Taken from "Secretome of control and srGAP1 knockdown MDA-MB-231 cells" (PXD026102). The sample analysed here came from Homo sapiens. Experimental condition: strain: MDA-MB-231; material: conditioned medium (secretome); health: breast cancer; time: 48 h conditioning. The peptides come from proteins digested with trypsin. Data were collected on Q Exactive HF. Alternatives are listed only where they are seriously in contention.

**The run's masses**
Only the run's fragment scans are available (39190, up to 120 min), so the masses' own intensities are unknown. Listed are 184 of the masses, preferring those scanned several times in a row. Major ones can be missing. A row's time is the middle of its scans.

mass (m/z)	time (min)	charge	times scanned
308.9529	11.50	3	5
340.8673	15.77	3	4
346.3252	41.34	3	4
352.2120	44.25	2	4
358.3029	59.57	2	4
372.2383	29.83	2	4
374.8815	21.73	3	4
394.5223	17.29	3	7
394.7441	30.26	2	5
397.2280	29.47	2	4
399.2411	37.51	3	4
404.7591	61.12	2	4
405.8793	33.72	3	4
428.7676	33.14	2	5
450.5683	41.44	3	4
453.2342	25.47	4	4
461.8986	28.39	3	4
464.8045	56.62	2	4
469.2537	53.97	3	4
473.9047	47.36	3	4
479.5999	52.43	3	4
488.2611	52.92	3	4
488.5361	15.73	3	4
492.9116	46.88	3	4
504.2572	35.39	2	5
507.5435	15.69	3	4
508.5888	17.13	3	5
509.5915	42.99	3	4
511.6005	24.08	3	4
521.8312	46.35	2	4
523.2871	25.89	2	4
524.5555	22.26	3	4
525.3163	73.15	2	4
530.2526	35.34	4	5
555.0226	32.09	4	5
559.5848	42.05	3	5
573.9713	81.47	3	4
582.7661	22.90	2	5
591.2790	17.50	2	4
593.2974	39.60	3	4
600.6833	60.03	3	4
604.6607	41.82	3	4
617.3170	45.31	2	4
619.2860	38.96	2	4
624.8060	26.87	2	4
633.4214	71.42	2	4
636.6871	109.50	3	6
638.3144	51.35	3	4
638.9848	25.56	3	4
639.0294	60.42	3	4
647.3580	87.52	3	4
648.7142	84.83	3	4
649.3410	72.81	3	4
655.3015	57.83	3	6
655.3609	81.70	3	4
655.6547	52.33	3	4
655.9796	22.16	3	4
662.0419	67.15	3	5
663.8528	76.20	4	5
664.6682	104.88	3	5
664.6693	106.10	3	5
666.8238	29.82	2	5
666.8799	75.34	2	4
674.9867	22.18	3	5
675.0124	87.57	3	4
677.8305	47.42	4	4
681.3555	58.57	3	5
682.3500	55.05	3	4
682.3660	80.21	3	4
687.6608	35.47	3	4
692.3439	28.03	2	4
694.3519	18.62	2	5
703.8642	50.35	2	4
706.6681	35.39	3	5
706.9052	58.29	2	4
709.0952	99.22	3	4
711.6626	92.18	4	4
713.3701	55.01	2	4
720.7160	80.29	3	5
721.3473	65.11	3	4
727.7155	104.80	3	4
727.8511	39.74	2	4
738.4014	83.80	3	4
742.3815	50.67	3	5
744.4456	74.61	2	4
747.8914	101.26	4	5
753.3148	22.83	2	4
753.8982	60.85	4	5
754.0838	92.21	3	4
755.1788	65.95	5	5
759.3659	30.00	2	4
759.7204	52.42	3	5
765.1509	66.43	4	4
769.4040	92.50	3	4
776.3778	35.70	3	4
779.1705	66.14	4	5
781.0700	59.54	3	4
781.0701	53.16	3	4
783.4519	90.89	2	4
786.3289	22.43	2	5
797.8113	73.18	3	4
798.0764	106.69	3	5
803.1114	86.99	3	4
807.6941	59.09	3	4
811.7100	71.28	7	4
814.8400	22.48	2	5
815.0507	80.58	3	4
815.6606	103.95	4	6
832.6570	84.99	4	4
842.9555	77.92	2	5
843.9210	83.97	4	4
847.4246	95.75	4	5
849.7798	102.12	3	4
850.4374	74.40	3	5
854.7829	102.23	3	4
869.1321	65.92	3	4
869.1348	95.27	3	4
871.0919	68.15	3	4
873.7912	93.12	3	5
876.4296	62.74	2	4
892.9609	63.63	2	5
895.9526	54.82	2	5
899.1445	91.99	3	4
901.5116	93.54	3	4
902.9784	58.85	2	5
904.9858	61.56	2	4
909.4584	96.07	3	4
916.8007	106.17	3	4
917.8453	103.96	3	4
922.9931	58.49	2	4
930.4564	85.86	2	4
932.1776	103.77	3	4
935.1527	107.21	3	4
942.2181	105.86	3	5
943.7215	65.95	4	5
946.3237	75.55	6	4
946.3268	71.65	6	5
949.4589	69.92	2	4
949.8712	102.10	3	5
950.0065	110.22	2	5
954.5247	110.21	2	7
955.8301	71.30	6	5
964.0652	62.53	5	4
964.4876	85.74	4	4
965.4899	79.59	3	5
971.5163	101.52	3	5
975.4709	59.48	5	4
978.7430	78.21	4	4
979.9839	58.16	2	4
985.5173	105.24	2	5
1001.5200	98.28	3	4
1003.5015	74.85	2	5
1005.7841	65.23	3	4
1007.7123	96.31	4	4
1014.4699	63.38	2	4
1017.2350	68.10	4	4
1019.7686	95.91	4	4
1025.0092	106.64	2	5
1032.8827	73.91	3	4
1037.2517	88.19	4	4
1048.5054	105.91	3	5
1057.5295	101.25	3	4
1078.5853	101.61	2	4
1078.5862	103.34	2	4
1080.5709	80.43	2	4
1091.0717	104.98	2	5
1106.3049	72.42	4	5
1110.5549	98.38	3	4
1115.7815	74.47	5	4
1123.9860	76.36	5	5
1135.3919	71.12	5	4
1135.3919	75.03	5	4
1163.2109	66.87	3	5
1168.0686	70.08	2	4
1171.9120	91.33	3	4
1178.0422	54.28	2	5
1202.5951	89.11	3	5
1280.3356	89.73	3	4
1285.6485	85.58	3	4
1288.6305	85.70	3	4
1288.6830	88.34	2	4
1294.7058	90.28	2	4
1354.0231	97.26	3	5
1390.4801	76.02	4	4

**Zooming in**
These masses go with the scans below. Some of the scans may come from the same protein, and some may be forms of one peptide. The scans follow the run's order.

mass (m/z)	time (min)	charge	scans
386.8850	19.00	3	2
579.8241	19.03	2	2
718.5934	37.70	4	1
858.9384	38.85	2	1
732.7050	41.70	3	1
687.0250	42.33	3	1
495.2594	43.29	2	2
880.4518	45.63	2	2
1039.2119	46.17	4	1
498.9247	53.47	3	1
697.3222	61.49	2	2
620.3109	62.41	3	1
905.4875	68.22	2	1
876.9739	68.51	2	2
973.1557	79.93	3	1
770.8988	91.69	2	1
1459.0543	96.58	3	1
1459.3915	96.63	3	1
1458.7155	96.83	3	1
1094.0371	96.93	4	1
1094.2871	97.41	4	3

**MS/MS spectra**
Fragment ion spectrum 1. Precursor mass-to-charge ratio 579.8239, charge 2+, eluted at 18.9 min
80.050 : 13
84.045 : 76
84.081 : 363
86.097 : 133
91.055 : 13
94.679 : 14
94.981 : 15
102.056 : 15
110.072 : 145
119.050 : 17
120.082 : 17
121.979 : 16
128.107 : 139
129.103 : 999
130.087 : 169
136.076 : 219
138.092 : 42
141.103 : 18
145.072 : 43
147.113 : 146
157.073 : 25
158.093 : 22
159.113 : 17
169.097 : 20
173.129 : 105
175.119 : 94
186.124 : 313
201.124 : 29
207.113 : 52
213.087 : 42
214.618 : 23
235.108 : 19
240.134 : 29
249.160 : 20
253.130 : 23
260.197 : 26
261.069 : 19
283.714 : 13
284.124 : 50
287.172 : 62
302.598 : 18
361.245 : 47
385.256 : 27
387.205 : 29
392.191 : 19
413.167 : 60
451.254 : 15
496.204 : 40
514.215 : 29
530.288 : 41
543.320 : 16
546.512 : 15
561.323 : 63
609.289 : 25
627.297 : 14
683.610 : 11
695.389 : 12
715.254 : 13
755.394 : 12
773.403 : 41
Ions assigned: 84.045 [Imm-E-H2O], 84.081 [Imm-K-NH3], 86.097 [Imm-L/I], 102.056 [Imm-E], 129.103 [y1-H2O], 130.087 [y1-NH3], 147.113 [y1], 173.129 [a2], 201.124 [b2], 240.134 [b3-H2O], 260.197 [y2], 284.124 [int(PDA)], 287.172 [int(TGK)], 361.245 [y3], 387.205 [y7 2+], 413.167 [int(PDAE)], 451.254 [y8 2+], 514.215 [int(PDAET)], 530.288 [y10 2+], 543.320 [y5-H2O], 561.323 [y5], 627.297 [int(PDAETL)], 755.394 [y7-H2O], 773.403 [y7]
Best hit: VTGKPDAETLK
Confidence: 99%
Other contenders: -

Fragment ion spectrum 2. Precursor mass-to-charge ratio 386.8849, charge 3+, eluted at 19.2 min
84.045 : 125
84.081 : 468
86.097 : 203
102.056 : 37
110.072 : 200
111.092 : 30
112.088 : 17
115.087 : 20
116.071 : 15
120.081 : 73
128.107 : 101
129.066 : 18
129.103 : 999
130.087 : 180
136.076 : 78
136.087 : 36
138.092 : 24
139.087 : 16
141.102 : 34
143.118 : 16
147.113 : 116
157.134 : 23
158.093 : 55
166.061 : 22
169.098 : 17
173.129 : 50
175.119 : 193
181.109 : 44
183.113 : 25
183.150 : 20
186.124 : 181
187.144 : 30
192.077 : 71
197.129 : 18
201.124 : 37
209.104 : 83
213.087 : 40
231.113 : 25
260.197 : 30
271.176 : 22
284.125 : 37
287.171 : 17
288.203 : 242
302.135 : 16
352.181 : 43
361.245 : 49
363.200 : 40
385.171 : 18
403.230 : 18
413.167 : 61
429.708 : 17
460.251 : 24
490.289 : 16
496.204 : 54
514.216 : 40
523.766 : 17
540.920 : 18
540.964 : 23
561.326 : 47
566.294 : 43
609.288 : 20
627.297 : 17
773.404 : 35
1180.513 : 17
Same neutral mass as scan 1, in a different charge state and at about the same time. Shared peaks include scan 1's b2, y1, y2, y3, y5 and y7.
Ions assigned: 84.045 [Imm-E-H2O], 84.081 [Imm-K-NH3], 86.097 [Imm-L/I], 102.056 [Imm-E], 129.103 [y1-H2O], 130.087 [y1-NH3], 147.113 [y1], 173.129 [a2], 183.113 [b2-H2O], 201.124 [b2], 260.197 [y2], 361.245 [y3], 490.289 [y4], 561.326 [y5], 773.404 [y7]
Best hit: VTGKPDAETLK
Confidence: 99%
Other contenders: -

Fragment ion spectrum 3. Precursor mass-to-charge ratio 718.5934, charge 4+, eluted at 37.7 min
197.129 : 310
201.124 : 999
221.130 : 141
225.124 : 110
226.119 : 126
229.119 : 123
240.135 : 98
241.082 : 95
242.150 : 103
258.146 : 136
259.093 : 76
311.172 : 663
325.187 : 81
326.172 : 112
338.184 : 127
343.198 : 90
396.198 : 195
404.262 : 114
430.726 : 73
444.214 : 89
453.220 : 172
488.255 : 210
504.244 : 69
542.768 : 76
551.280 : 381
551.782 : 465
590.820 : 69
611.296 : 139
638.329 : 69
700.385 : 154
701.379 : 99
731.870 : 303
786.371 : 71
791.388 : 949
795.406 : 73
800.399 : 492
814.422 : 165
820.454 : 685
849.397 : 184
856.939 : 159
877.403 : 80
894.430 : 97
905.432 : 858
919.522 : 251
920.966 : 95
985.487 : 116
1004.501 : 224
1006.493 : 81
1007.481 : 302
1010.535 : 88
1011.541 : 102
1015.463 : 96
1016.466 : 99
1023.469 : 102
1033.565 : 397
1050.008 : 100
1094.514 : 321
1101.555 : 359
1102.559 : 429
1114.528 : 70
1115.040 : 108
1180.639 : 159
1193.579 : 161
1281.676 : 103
Ions assigned: 225.124 [b2-NH3], 242.150 [b2], 311.172 [b3-H2O], 338.184 [int(IHS)], 488.255 [y8 2+], 638.329 [int(PERPAS)], 731.870 [y13 2+], 786.371 [y20 3+], 791.388 [y14-H2O 2+], 795.406 [y7-NH3], 800.399 [y14 2+], 856.939 [y15 2+], 877.403 [y23 3+], 920.966 [y16 2+], 985.487 [y17 2+], 1050.008 [y18 2+], 1114.528 [y19 2+]
Best hit: LQSGEEEEEQIHSTGLEYPERPASR
Confidence: 90%
Other contenders: -

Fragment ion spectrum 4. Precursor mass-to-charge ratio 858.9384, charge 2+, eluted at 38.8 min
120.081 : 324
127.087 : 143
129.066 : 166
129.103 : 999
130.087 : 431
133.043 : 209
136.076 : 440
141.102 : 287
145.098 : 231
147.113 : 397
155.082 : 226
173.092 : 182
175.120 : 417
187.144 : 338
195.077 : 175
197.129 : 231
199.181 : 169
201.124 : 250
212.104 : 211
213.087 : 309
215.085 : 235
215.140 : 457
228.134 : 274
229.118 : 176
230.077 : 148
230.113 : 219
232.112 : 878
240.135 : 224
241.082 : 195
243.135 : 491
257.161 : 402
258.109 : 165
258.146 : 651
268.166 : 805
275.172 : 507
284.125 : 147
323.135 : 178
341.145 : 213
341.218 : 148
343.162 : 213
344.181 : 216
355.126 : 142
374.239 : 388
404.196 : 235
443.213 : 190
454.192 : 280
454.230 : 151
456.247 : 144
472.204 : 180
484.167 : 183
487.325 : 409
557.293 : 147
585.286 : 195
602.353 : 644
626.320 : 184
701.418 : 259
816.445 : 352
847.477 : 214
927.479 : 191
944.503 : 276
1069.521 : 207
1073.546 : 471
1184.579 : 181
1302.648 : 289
Ions assigned: 129.103 [y1-H2O], 130.087 [y1-NH3], 145.098 [a2], 147.113 [y1], 155.082 [b2-H2O], 173.092 [b2], 257.161 [y2-H2O], 258.146 [y2-NH3], 268.166 [b3-H2O], 275.172 [y2], 341.218 [int(LVQ)], 343.162 [int(QDV)], 344.181 [int(TLE)], 374.239 [y3], 443.213 [int(DVDL)], 456.247 [int(DLVQ)], 472.204 [int(EQDV)], 487.325 [y4], 602.353 [y5], 626.320 [b6-H2O], 701.418 [y6], 816.445 [y7], 927.479 [y8-NH3], 944.503 [y8], 1073.546 [y9], 1184.579 [y10-NH3], 1302.648 [y11]
Best hit: ATLETQEQDVDLVQK
Confidence: 99%
Other contenders: -

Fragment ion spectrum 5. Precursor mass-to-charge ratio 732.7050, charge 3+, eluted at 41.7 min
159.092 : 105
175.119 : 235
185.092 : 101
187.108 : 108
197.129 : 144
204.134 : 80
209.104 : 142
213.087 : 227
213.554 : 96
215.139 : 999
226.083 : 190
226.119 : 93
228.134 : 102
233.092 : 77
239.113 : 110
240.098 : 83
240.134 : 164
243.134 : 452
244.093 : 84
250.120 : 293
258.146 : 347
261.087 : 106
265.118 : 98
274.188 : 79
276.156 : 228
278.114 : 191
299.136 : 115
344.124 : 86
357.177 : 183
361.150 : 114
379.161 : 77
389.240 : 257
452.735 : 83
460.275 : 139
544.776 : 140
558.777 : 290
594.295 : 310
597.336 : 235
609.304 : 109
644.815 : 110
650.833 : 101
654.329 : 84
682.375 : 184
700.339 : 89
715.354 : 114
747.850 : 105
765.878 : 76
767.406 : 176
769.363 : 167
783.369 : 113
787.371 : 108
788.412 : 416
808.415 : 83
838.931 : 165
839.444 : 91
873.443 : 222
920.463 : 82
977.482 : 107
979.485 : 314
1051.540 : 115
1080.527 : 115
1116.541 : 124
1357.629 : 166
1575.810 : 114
Ions assigned: 185.092 [int(PD-CO)], 209.104 [int(HA)], 213.087 [int(PD)], 215.139 [a2], 226.083 [int(EN-H2O)], 243.134 [b2], 244.093 [int(EN)], 250.120 [int(NY-CO)], 258.146 [y2-H2O], 265.118 [int(YT)], 276.156 [y2], 278.114 [int(NY)], 357.177 [b3], 361.150 [int(NYT-H2O)], 379.161 [int(NYT)], 389.240 [y3], 460.275 [y4], 597.336 [y5], 682.375 [y12 2+], 700.339 [b6-H2O], 788.412 [y14 2+], 838.931 [y15 2+], 920.463 [y16 2+], 977.482 [y17 2+], 979.485 [y9-H2O], 1575.810 [y14]
Best hit: IENYTPDLPRADVDHAIEK
Confidence: 99%
Other contenders: -

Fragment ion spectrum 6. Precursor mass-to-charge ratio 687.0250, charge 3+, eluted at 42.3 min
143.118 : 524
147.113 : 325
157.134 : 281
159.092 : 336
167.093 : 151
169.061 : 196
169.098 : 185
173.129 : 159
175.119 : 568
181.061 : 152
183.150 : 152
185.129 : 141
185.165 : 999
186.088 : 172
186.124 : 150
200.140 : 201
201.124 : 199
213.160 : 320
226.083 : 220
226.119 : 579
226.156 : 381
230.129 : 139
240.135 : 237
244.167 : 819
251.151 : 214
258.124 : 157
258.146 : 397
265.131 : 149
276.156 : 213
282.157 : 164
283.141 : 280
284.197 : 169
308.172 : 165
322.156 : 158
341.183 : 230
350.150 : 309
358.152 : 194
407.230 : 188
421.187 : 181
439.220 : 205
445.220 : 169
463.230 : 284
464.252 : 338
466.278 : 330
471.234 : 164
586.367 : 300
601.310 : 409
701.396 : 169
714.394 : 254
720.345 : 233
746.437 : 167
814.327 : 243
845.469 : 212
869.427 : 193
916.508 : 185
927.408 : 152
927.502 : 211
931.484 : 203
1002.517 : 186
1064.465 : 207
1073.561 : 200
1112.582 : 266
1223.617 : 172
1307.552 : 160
Ions assigned: 147.113 [y1], 159.092 [Imm-W], 226.156 [y2-H2O], 244.167 [y2], 282.157 [b3-H2O], 283.141 [b3-NH3], 308.172 [int(LHG)], 358.152 [int(HGY)], 407.230 [y3], 421.187 [int(YWA)], 445.220 [b4-H2O], 463.230 [b4], 464.252 [y4], 471.234 [int(LHGY)], 601.310 [y5], 714.394 [y6], 720.345 [b6], 927.502 [y8], 1112.582 [y10], 1223.617 [y11-NH3]
Best hit: GNKYWAVQGQNVLHGYPK
Confidence: 99%
Other contenders: -
Probably co-isolated: VLAVNQENEHLMEDYEK (3+, m/z 687.66): 213.160 [b2], 276.156 [y2], 284.197 [b3], 439.220 [y3], 814.327 [y6], 927.408 [y7], 1064.465 [y8], 1307.552 [y10]

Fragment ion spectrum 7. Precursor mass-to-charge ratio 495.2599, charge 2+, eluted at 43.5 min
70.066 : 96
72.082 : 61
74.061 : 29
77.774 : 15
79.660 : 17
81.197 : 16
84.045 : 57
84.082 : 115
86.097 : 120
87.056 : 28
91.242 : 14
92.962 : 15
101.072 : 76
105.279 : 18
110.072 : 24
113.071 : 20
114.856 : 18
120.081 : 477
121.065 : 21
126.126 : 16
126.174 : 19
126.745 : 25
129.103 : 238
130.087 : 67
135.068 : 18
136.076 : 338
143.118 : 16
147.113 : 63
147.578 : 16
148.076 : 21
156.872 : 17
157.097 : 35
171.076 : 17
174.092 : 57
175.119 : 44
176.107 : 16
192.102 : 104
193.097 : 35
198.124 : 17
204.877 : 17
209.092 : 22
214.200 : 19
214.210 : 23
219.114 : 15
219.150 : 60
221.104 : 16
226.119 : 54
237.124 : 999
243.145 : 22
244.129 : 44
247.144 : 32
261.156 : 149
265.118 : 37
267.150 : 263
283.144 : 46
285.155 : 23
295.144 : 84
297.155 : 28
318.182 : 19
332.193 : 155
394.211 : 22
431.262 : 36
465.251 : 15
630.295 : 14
Ions assigned: 72.082 [Imm-V], 74.061 [a1], 84.082 [Imm-K-NH3], 87.056 [Imm-N], 120.081 [Imm-F], 129.103 [y1-H2O], 130.087 [y1-NH3], 136.076 [Imm-Y], 147.113 [y1], 219.150 [int(FV-CO)], 237.124 [a2], 243.145 [y2-H2O], 244.129 [y2-NH3], 247.144 [int(FV)], 261.156 [y2], 265.118 [b2], 267.150 [int(FF-CO)], 285.155 [int(VAN)], 295.144 [int(FF)], 318.182 [int(FVA)], 332.193 [y3], 394.211 [int(FFV)], 431.262 [y4], 465.251 [int(FFVA)]
Best hit: TYFFVANK
Confidence: 95%
Other contenders: -

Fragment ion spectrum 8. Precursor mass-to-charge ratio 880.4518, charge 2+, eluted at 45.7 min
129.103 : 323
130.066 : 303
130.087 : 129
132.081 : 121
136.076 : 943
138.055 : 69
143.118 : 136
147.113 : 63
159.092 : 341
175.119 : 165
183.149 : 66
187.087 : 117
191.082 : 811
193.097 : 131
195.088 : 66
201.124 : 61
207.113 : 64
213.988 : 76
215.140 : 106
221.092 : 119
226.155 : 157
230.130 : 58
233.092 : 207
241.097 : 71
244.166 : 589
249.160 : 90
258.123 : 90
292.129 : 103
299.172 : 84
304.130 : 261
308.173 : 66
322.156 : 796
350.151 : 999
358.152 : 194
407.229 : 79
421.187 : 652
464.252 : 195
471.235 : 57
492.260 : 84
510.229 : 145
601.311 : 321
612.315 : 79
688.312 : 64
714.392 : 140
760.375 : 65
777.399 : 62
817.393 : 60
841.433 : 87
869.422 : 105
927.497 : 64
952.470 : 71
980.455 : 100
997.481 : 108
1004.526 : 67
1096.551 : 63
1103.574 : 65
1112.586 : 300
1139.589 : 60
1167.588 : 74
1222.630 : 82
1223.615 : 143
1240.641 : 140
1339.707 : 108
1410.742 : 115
Against scan 6, the neutral mass is about 299.16 Da lighter. The peaks in common include scan 6's y1, y2, y3, y4, y5, y6, y8 and y10. Shifted by that mass: that scan's b6 to 421.187 (b3 here).
Ions assigned: 129.103 [y1-H2O], 130.087 [y1-NH3], 136.076 [Imm-Y], 147.113 [y1], 159.092 [Imm-W], 193.097 [int(GY-CO)], 195.088 [int(HG)], 221.092 [int(GY)], 226.155 [y2-H2O], 230.130 [int(WA-CO)], 244.166 [y2], 258.123 [int(WA)], 299.172 [int(AVQ)], 308.173 [int(LHG)], 322.156 [a2], 350.151 [b2], 358.152 [int(HGY)], 407.229 [y3], 421.187 [b3], 464.252 [y4], 471.235 [int(LHGY)], 601.311 [y5], 612.315 [y11-NH3 2+], 688.312 [b6-NH3], 714.392 [y6], 927.497 [y8], 1112.586 [y10], 1223.615 [y11-NH3], 1240.641 [y11], 1339.707 [y12], 1410.742 [y13]
Best hit: YWAVQGQNVLHGYPK
Confidence: 99%
Other contenders: -

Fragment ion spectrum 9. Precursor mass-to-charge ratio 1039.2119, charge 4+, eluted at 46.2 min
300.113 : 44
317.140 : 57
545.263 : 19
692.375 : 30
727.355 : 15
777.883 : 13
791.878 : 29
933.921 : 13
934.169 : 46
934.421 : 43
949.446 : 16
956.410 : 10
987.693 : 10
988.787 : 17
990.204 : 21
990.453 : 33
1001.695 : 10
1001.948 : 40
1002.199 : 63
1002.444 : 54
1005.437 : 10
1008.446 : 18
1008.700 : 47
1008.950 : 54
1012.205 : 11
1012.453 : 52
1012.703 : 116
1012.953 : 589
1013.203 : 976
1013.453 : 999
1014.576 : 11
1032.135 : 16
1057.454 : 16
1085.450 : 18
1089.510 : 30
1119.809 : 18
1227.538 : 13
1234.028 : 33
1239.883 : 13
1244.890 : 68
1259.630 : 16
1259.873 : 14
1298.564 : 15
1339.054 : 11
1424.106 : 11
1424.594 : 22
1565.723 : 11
Ions assigned: -
Best hit: none found

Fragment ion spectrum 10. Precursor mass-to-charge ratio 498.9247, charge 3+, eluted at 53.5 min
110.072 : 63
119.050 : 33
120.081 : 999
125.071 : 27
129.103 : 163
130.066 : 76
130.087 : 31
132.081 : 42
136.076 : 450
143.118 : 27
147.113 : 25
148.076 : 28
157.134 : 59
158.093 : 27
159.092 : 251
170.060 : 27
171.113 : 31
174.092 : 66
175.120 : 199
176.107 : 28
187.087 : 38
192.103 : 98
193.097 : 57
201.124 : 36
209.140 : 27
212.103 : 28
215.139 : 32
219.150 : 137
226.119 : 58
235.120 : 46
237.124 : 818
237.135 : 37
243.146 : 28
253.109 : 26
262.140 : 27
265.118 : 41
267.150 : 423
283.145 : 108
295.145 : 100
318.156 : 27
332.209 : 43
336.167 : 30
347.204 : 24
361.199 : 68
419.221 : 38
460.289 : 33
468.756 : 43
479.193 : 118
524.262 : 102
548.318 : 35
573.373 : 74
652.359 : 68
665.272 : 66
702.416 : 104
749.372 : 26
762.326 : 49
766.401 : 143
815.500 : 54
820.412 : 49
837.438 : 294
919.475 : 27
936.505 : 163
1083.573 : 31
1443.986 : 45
Compared with scan 7, the neutral mass is about 505.25 Da heavier. Recurring here: that scan's b2. Moved by the same mass: that scan's y1 to 652.359 (y4 here), y2 to 766.401 (y5 here), y3 to 837.438 (y6 here), y4 to 936.505 (y7 here).
Ions assigned: 120.081 [Imm-F], 136.076 [Imm-Y], 143.118 [int(VA-CO)], 158.093 [y1-NH3], 159.092 [Imm-W], 171.113 [int(VA)], 175.120 [y1], 237.124 [a2], 243.146 [int(NK)], 265.118 [b2], 267.150 [int(FF-CO)], 295.145 [int(FF)], 361.199 [y2], 419.221 [y6 2+], 468.756 [y7 2+], 524.262 [y3], 652.359 [y4], 749.372 [y5-NH3], 766.401 [y5], 820.412 [y6-NH3], 837.438 [y6], 919.475 [y7-NH3], 936.505 [y7], 1083.573 [y8]
Best hit: TYFFVANKYWR
Confidence: 99%
Other contenders: -

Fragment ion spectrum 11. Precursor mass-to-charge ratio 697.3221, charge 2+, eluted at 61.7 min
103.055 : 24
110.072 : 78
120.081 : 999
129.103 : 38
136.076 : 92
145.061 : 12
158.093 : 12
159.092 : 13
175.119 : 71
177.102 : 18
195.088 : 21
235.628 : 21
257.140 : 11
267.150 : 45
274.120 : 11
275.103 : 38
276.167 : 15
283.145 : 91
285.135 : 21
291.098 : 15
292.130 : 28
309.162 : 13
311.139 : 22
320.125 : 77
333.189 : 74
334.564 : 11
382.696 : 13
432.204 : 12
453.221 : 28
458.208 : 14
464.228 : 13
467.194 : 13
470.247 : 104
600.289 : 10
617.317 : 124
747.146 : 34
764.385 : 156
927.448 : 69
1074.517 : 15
Ions assigned: 110.072 [Imm-H], 120.081 [Imm-F], 136.076 [Imm-Y], 145.061 [a2], 158.093 [y1-NH3], 175.119 [y1], 195.088 [int(HG)], 257.140 [int(FH-CO)], 276.167 [y2], 283.145 [int(FY-CO)], 285.135 [int(FH)], 292.130 [a3], 309.162 [y5 2+], 311.139 [int(FY)], 320.125 [b3], 333.189 [y3], 382.696 [y6 2+], 432.204 [int(FFH)], 453.221 [y4-NH3], 458.208 [int(FFY)], 464.228 [y7 2+], 467.194 [b4], 470.247 [y4], 600.289 [y5-NH3], 617.317 [y5], 764.385 [y6], 927.448 [y7], 1074.517 [y8]
Best hit: DGFFYFFHGTR
Confidence: 99%
Other contenders: -

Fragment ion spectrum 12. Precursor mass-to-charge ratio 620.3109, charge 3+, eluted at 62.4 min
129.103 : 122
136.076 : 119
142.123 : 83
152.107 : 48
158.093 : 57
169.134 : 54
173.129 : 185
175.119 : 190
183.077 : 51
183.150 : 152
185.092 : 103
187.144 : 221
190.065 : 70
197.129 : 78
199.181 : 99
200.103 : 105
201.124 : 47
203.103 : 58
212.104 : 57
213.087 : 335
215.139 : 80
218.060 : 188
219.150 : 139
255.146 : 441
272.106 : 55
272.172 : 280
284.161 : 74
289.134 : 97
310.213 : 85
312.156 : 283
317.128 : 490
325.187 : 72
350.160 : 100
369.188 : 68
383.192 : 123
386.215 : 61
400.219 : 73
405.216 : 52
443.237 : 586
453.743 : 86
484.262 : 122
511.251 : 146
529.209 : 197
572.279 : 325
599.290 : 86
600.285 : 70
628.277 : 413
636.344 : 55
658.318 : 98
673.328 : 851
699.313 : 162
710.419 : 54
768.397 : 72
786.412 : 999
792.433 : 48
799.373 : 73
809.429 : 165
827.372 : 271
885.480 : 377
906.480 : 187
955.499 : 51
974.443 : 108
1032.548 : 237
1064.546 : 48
Ions assigned: 158.093 [y1-NH3], 169.134 [int(VP-CO)], 175.119 [y1], 185.092 [int(PD-CO)], 187.144 [int(LT-CO)], 190.065 [a2], 197.129 [int(VP)], 200.103 [int(AQ)], 212.104 [int(NP)], 213.087 [int(PD)], 215.139 [int(LT)], 218.060 [b2], 255.146 [y2-NH3], 272.172 [y2], 289.134 [a3], 312.156 [int(VPD)], 317.128 [b3], 369.188 [y3-NH3], 383.192 [int(PDVA)], 386.215 [y3], 443.237 [y4], 511.251 [int(PDVAQ)], 529.209 [b5], 572.279 [y5], 600.285 [a6], 628.277 [b6], 658.318 [int(PDVAQF)], 673.328 [y6], 699.313 [b7], 768.397 [y7-H2O], 786.412 [y7], 799.373 [a8], 827.372 [b8], 885.480 [y8], 974.443 [b9], 1032.548 [y9]
Best hit: C(cam)GVPDVAQFVLTEGNPR
Confidence: 99%
Other contenders: -

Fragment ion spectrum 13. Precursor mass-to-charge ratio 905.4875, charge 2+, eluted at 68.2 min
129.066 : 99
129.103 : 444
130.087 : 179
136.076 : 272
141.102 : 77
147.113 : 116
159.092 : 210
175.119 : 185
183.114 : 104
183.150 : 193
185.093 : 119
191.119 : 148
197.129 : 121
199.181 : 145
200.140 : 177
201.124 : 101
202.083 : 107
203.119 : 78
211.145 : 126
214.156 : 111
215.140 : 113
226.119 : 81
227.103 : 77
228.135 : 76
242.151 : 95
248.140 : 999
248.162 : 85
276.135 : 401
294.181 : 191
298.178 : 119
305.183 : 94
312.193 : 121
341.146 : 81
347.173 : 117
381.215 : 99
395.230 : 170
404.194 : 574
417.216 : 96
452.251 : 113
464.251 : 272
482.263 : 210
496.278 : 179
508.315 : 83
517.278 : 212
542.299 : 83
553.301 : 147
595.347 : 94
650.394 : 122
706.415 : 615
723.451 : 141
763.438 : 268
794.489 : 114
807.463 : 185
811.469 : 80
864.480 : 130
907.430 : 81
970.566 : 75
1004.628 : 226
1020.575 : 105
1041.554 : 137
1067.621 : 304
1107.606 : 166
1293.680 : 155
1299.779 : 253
Ions assigned: 129.066 [b1], 129.103 [y1-H2O], 130.087 [y1-NH3], 147.113 [y1], 159.092 [Imm-W], 248.140 [a2], 248.162 [y2], 276.135 [b2], 294.181 [int(TPL-H2O)], 298.178 [int(VTP)], 312.193 [int(TPL)], 395.230 [y3], 404.194 [b3], 496.278 [y4], 517.278 [b4], 706.415 [y6], 807.463 [y7], 1020.575 [y9], 1107.606 [y10], 1293.680 [y11]
Best hit: (cam)-AFQLWSNVTPLTFTK
Confidence: 90%
Other contenders: -

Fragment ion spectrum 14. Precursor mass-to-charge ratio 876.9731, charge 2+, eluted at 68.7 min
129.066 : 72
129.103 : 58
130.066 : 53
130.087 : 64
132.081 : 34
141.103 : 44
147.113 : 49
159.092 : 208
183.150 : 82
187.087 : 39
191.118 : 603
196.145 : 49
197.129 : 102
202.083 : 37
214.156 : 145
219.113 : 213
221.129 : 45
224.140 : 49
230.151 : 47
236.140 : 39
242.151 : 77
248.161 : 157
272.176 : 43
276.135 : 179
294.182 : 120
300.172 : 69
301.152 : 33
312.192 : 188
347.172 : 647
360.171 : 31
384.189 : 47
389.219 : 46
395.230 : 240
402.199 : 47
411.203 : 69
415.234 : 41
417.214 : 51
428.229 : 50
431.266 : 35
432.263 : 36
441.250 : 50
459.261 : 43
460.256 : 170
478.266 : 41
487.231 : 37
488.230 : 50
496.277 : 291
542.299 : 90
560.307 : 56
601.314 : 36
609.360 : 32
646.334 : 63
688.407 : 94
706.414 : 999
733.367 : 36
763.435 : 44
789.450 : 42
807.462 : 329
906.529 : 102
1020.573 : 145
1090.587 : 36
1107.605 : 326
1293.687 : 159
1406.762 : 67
Against scan 13, this peptide measures about 57.03 Da lighter. Shared peaks include that scan's y2, y3, y4, y6, y7, y9, y10 and y11. Moved by the same mass: scan 13's b3 to 347.172, b4 to 460.256.
Ions assigned: 129.103 [y1-H2O], 130.087 [y1-NH3], 147.113 [y1], 159.092 [Imm-W], 191.118 [a2], 202.083 [int(SN)], 214.156 [int(QL-CO)], 219.113 [b2], 230.151 [y2-H2O], 242.151 [int(QL)], 248.161 [y2], 272.176 [int(LW-CO)], 276.135 [int(FQ)], 294.182 [int(TPL-H2O)], 300.172 [int(LW)], 301.152 [int(SNV)], 312.192 [int(TPL)], 347.172 [b3], 389.219 [int(FQL)], 395.230 [y3], 402.199 [int(SNVT)], 428.229 [int(QLW)], 432.263 [a4], 459.261 [int(PLTF)], 460.256 [b4], 478.266 [y4-H2O], 487.231 [int(WSNV)], 496.277 [y4], 560.307 [int(PLTFT)], 609.360 [y5], 646.334 [b5], 688.407 [y6-H2O], 706.414 [y6], 733.367 [b6], 789.450 [y7-H2O], 807.462 [y7], 906.529 [y8], 1020.573 [y9], 1090.587 [y10-NH3], 1107.605 [y10], 1293.687 [y11], 1406.762 [y12]
Best hit: AFQLWSNVTPLTFTK
Confidence: 99%
Other contenders: -

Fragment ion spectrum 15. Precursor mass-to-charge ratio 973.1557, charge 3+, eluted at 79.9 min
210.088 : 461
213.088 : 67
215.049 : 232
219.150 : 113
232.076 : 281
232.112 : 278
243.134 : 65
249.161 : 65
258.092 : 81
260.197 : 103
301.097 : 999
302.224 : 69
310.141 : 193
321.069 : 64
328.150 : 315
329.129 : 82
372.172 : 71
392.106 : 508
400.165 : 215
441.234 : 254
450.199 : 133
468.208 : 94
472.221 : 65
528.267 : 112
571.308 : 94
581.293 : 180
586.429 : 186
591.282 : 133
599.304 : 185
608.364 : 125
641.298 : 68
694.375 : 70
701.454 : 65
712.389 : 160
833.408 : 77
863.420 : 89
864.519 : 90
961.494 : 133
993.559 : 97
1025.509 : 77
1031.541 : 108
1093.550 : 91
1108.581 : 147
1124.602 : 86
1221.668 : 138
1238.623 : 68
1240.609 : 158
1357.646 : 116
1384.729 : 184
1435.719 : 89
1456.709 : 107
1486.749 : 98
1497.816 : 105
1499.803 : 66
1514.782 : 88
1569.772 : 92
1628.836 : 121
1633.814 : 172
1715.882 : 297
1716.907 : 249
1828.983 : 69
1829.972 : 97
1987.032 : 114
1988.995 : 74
Ions assigned: 232.076 [b2], 260.197 [y2], 310.141 [int(PTE-H2O)], 328.150 [int(PTE)], 392.106 [b3], 441.234 [int(PTEL)], 528.267 [int(PTELS)], 586.429 [y5], 599.304 [int(PTELSA)], 701.454 [y6], 864.519 [y7], 993.559 [y8], 1108.581 [y9], 1221.668 [y10], 1384.729 [y11], 1497.816 [y12], 1628.836 [y13], 1715.882 [y14], 1828.983 [y15], 1829.972 [y15 M+1], 1987.032 [y17]
Best hit: AC(cam)C(cam)VPTELSAISMLYLDEYDKVVLK
Confidence: 99%
Other contenders: -

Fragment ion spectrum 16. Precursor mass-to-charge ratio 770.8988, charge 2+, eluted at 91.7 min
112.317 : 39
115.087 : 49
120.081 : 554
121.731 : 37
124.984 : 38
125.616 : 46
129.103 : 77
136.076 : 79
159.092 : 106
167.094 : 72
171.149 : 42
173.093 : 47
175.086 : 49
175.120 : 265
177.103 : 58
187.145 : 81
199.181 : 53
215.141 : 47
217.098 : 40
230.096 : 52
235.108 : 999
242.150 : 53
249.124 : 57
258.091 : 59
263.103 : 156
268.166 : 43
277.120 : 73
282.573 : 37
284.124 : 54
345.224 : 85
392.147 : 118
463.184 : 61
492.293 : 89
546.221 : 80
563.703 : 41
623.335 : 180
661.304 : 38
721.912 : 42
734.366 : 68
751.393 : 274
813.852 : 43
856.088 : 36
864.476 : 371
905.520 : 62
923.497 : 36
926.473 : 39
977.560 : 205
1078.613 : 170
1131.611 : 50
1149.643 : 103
Ions assigned: 120.081 [Imm-F], 173.093 [int(AT)], 175.120 [y1], 187.145 [int(TL-CO)], 215.141 [int(TL)], 235.108 [a2], 242.150 [int(LQ)], 249.124 [int(FE-CO)], 263.103 [b2], 277.120 [int(FE)], 345.224 [y3], 392.147 [b3], 463.184 [b4], 492.293 [y4], 546.221 [b5-H2O], 623.335 [y5], 734.366 [y6-NH3], 751.393 [y6], 864.476 [y7], 977.560 [y8], 1078.613 [y9], 1149.643 [y10]
Best hit: DFEATLLQMFGLR
Confidence: 99%
Other contenders: -

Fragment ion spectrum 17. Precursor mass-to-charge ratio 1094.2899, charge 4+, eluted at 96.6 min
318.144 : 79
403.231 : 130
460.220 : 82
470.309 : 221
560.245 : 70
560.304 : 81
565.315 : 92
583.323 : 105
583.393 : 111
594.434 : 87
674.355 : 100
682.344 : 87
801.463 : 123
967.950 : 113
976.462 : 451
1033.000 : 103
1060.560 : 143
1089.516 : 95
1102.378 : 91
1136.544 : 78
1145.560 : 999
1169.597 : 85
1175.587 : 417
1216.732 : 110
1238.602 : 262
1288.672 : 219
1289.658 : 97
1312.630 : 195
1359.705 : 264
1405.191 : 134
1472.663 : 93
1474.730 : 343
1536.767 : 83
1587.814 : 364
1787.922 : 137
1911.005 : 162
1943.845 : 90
Ions assigned: 403.231 [y3], 460.220 [b4], 674.355 [y5], 682.344 [int(PEVELN)], 967.950 [y17-NH3 2+], 976.462 [y17 2+], 1033.000 [y18 2+], 1136.544 [y9], 1145.560 [y20 2+], 1175.587 [y30 3+], 1238.602 [y21 2+], 1405.191 [y24 2+]
Best hit: TNPFYPEVELNFISVFWPQLPNGLEAAYEFADRDEVR at M+1
Confidence: 80%
Other contenders: TNPFYPEVELN(deam)FISVFWPQLPNGLEAAYEFADRDEVR [5%]

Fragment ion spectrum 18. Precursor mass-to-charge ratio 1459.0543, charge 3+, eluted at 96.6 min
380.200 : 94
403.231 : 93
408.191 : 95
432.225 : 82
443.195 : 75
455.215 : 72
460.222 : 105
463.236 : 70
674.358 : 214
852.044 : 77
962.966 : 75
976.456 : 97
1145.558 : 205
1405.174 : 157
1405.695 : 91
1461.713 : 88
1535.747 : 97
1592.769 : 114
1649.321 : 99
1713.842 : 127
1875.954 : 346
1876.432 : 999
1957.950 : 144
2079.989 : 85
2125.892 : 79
Ions assigned: 403.231 [y3], 408.191 [int(PFY)], 432.225 [a4], 443.195 [b4-NH3], 455.215 [int(PEVE)], 460.222 [b4], 674.358 [y5], 976.456 [y17 2+], 1145.558 [y20 2+], 1405.174 [y24 2+], 1461.713 [y25 2+], 1592.769 [y27 2+], 1649.321 [y28 2+], 1713.842 [y29 2+], 1876.432 [y32 2+], 1957.950 [y33 2+], 2079.989 [y35 2+]
Best hit: TNPFYPEVELN(deam)FISVFWPQLPNGLEAAYEFADRDEVR at M+1
Confidence: 90%
Other contenders: -

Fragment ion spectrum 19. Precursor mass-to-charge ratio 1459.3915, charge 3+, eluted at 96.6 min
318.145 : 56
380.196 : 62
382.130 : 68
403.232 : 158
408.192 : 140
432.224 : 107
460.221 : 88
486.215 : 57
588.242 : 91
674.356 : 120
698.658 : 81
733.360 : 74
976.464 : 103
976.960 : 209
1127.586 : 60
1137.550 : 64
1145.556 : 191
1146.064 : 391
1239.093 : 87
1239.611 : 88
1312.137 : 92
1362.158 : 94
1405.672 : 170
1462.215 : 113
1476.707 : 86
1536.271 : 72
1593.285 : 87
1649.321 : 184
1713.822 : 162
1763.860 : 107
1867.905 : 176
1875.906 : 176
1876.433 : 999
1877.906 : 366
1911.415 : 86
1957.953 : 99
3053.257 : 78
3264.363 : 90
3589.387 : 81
Ions assigned: 403.232 [y3], 408.192 [int(PFY)], 432.224 [a4], 460.221 [b4], 674.356 [y5], 733.360 [int(PFYPEV)], 976.960 [y17 2+], 1137.550 [y20-NH3 2+], 1146.064 [y20 2+], 1239.093 [y21 2+], 1362.158 [y23 2+], 1405.672 [y24 2+], 1462.215 [y25 2+], 1649.321 [y28 2+], 1713.822 [y29 2+], 1867.905 [y32-NH3 2+], 1876.433 [y32 2+], 1957.953 [y33 2+]
Best hit: TNPFYPEVELNFISVFWPQLPN(deam)GLEAAYEFADRDEVR at M+2
Confidence: 85%
Other contenders: something else [15%]

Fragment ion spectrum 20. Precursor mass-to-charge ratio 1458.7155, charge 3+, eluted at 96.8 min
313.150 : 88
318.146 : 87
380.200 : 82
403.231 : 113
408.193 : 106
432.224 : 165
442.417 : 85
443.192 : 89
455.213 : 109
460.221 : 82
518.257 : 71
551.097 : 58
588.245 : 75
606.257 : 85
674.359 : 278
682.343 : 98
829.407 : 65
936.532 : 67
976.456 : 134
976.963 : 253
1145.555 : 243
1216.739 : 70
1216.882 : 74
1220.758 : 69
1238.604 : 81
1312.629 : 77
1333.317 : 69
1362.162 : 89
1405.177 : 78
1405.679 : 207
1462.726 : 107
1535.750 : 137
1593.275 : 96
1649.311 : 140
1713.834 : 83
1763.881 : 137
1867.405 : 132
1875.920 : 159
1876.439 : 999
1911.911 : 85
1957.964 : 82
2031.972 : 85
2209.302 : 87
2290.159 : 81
Ions assigned: -
Best hit: unassigned

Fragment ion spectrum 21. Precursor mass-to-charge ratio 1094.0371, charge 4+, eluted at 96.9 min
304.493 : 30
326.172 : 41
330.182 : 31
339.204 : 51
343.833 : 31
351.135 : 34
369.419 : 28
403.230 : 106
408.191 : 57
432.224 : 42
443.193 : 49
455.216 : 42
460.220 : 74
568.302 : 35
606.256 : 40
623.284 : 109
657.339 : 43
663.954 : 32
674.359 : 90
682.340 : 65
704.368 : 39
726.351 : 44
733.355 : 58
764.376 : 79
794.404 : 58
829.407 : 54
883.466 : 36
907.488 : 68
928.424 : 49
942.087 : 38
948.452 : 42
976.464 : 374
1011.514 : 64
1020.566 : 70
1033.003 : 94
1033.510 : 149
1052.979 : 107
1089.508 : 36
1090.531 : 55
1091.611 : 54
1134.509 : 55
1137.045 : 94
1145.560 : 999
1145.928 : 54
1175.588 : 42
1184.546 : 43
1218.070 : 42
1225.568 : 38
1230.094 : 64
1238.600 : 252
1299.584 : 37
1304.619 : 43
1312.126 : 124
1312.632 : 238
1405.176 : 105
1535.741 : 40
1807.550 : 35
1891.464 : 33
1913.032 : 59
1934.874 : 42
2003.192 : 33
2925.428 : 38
Ions assigned: 326.172 [int(PEV)], 339.204 [int(PQL)], 403.230 [y3], 408.191 [int(PFY)], 432.224 [a4], 443.193 [b4-NH3], 455.216 [int(PEVE)], 460.220 [b4], 568.302 [int(PEVEL)], 606.256 [b5-NH3], 623.284 [b5], 657.339 [y5-NH3], 674.359 [y5], 682.340 [int(PEVELN)], 733.355 [int(PFYPEV)], 948.452 [b8], 976.464 [y17 2+], 1033.003 [y18 2+], 1033.510 [y18 2+ M+1], 1137.045 [y20-NH3 2+], 1145.560 [y20 2+], 1175.588 [y30 3+], 1230.094 [y21-NH3 2+], 1238.600 [y21 2+], 1304.619 [b11], 1312.126 [y22 2+], 1312.632 [y22 2+ M+1], 1405.176 [y24 2+], 1934.874 [y17-NH3]
Best hit: TNPFYPEVELNFISVFWPQLPNGLEAAYEFADRDEVR
Confidence: 90%
Other contenders: -

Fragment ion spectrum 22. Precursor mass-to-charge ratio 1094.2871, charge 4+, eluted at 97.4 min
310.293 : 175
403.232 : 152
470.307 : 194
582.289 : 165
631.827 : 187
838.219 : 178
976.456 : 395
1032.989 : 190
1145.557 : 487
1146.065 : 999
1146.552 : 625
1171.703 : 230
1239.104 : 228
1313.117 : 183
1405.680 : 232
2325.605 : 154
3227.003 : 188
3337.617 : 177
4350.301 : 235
Ions assigned: 403.232 [y3], 582.289 [int(PNGLEA)], 976.456 [y17 2+], 1032.989 [y18 2+], 1146.065 [y20 2+], 1239.104 [y21 2+], 1405.680 [y24 2+]
Best hit: TNPFYPEVELNFISVFWPQ(deam)LPNGLEAAYEFADRDEVR
Confidence: 40%
Other contenders: TNPFYPEVELNFISVFWPQLPN(deam)GLEAAYEFADRDEVR [15%]; something else [45%]

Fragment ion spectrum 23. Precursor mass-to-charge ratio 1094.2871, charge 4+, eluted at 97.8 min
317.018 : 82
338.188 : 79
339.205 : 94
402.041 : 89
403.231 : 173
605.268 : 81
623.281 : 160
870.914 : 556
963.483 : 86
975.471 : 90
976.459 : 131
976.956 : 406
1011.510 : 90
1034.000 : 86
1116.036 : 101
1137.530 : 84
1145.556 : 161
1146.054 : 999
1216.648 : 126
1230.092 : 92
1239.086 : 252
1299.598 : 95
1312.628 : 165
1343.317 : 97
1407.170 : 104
Compared with scan 21, this peptide measures about 1.00 Da heavier. Recurring here: that scan's b5 and y3. Shifted by that mass, divided by the ion's charge: scan 21's y17 2+ to 976.956, y20 2+ to 1146.054, y21 2+ to 1239.086, y22 2+ to 1312.628.
Ions assigned: 339.205 [int(PQL)], 403.231 [y3], 605.268 [b5-H2O], 623.281 [b5], 870.914 [y15 2+], 976.956 [y17 2+], 1137.530 [y20-NH3 2+], 1146.054 [y20 2+], 1230.092 [y21-H2O 2+], 1239.086 [y21 2+], 1299.598 [y10], 1312.628 [y22 2+]
Best hit: TNPFYPEVELNFISVFWPQLPN(deam)GLEAAYEFADRDEVR
Confidence: 60%
Other contenders: something else [40%]

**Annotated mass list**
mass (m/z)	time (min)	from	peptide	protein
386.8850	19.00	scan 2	VTGKPDAETLK	MMP1
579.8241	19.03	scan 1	VTGKPDAETLK	MMP1
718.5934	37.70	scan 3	LQSGEEEEEQIHSTGLEYPERPASR	BMP4
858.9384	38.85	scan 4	ATLETQEQDVDLVQK	MMP1
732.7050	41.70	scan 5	IENYTPDLPRADVDHAIEK	MMP1
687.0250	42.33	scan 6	GNKYWAVQGQNVLHGYPK	MMP1
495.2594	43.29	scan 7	TYFFVANK	MMP1
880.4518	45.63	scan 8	YWAVQGQNVLHGYPK	MMP1
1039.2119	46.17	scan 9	not assigned	-
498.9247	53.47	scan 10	TYFFVANKYWR	MMP1
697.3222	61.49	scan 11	DGFFYFFHGTR	MMP1
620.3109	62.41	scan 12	C(cam)GVPDVAQFVLTEGNPR	MMP1
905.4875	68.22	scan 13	(cam)-AFQLWSNVTPLTFTK	MMP1
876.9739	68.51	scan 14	AFQLWSNVTPLTFTK	MMP1
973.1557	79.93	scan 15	AC(cam)C(cam)VPTELSAISMLYLDEYDKVVLK	BMP4
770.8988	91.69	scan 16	DFEATLLQMFGLR	BMP4
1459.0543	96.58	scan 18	TNPFYPEVELN(deam)FISVFWPQLPNGLEAAYEFADRDEVR at M+1	MMP1
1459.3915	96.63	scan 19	TNPFYPEVELNFISVFWPQLPN(deam)GLEAAYEFADRDEVR at M+2	MMP1
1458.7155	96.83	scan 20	not assigned	-
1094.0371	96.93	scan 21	TNPFYPEVELNFISVFWPQLPNGLEAAYEFADRDEVR	MMP1
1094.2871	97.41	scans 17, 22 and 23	TNPFYPEVELNFISVFWPQLPNGLEAAYEFADRDEVR at M+1 (uncertain)	MMP1

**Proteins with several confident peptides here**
- Scans 1, 2, 4, 5, 6, 7, 8, 10, 11, 12, 13, 14, 17, 18, 19 and 21: 11 peptides of Interstitial collagenase (MMP1, P03956). These scans cover residues 22-36, 75-85, 92-108, 118-151, 305-341, 345-362, 389-399 and 433-443 of its 469 residues. Scans 22 and 23 may belong here too.
- Scans 3, 15 and 16: 3 peptides of Bone morphogenetic protein 4 (BMP4, P12644). These scans cover residues 56-68, 89-113 and 371-395 of its 408 residues.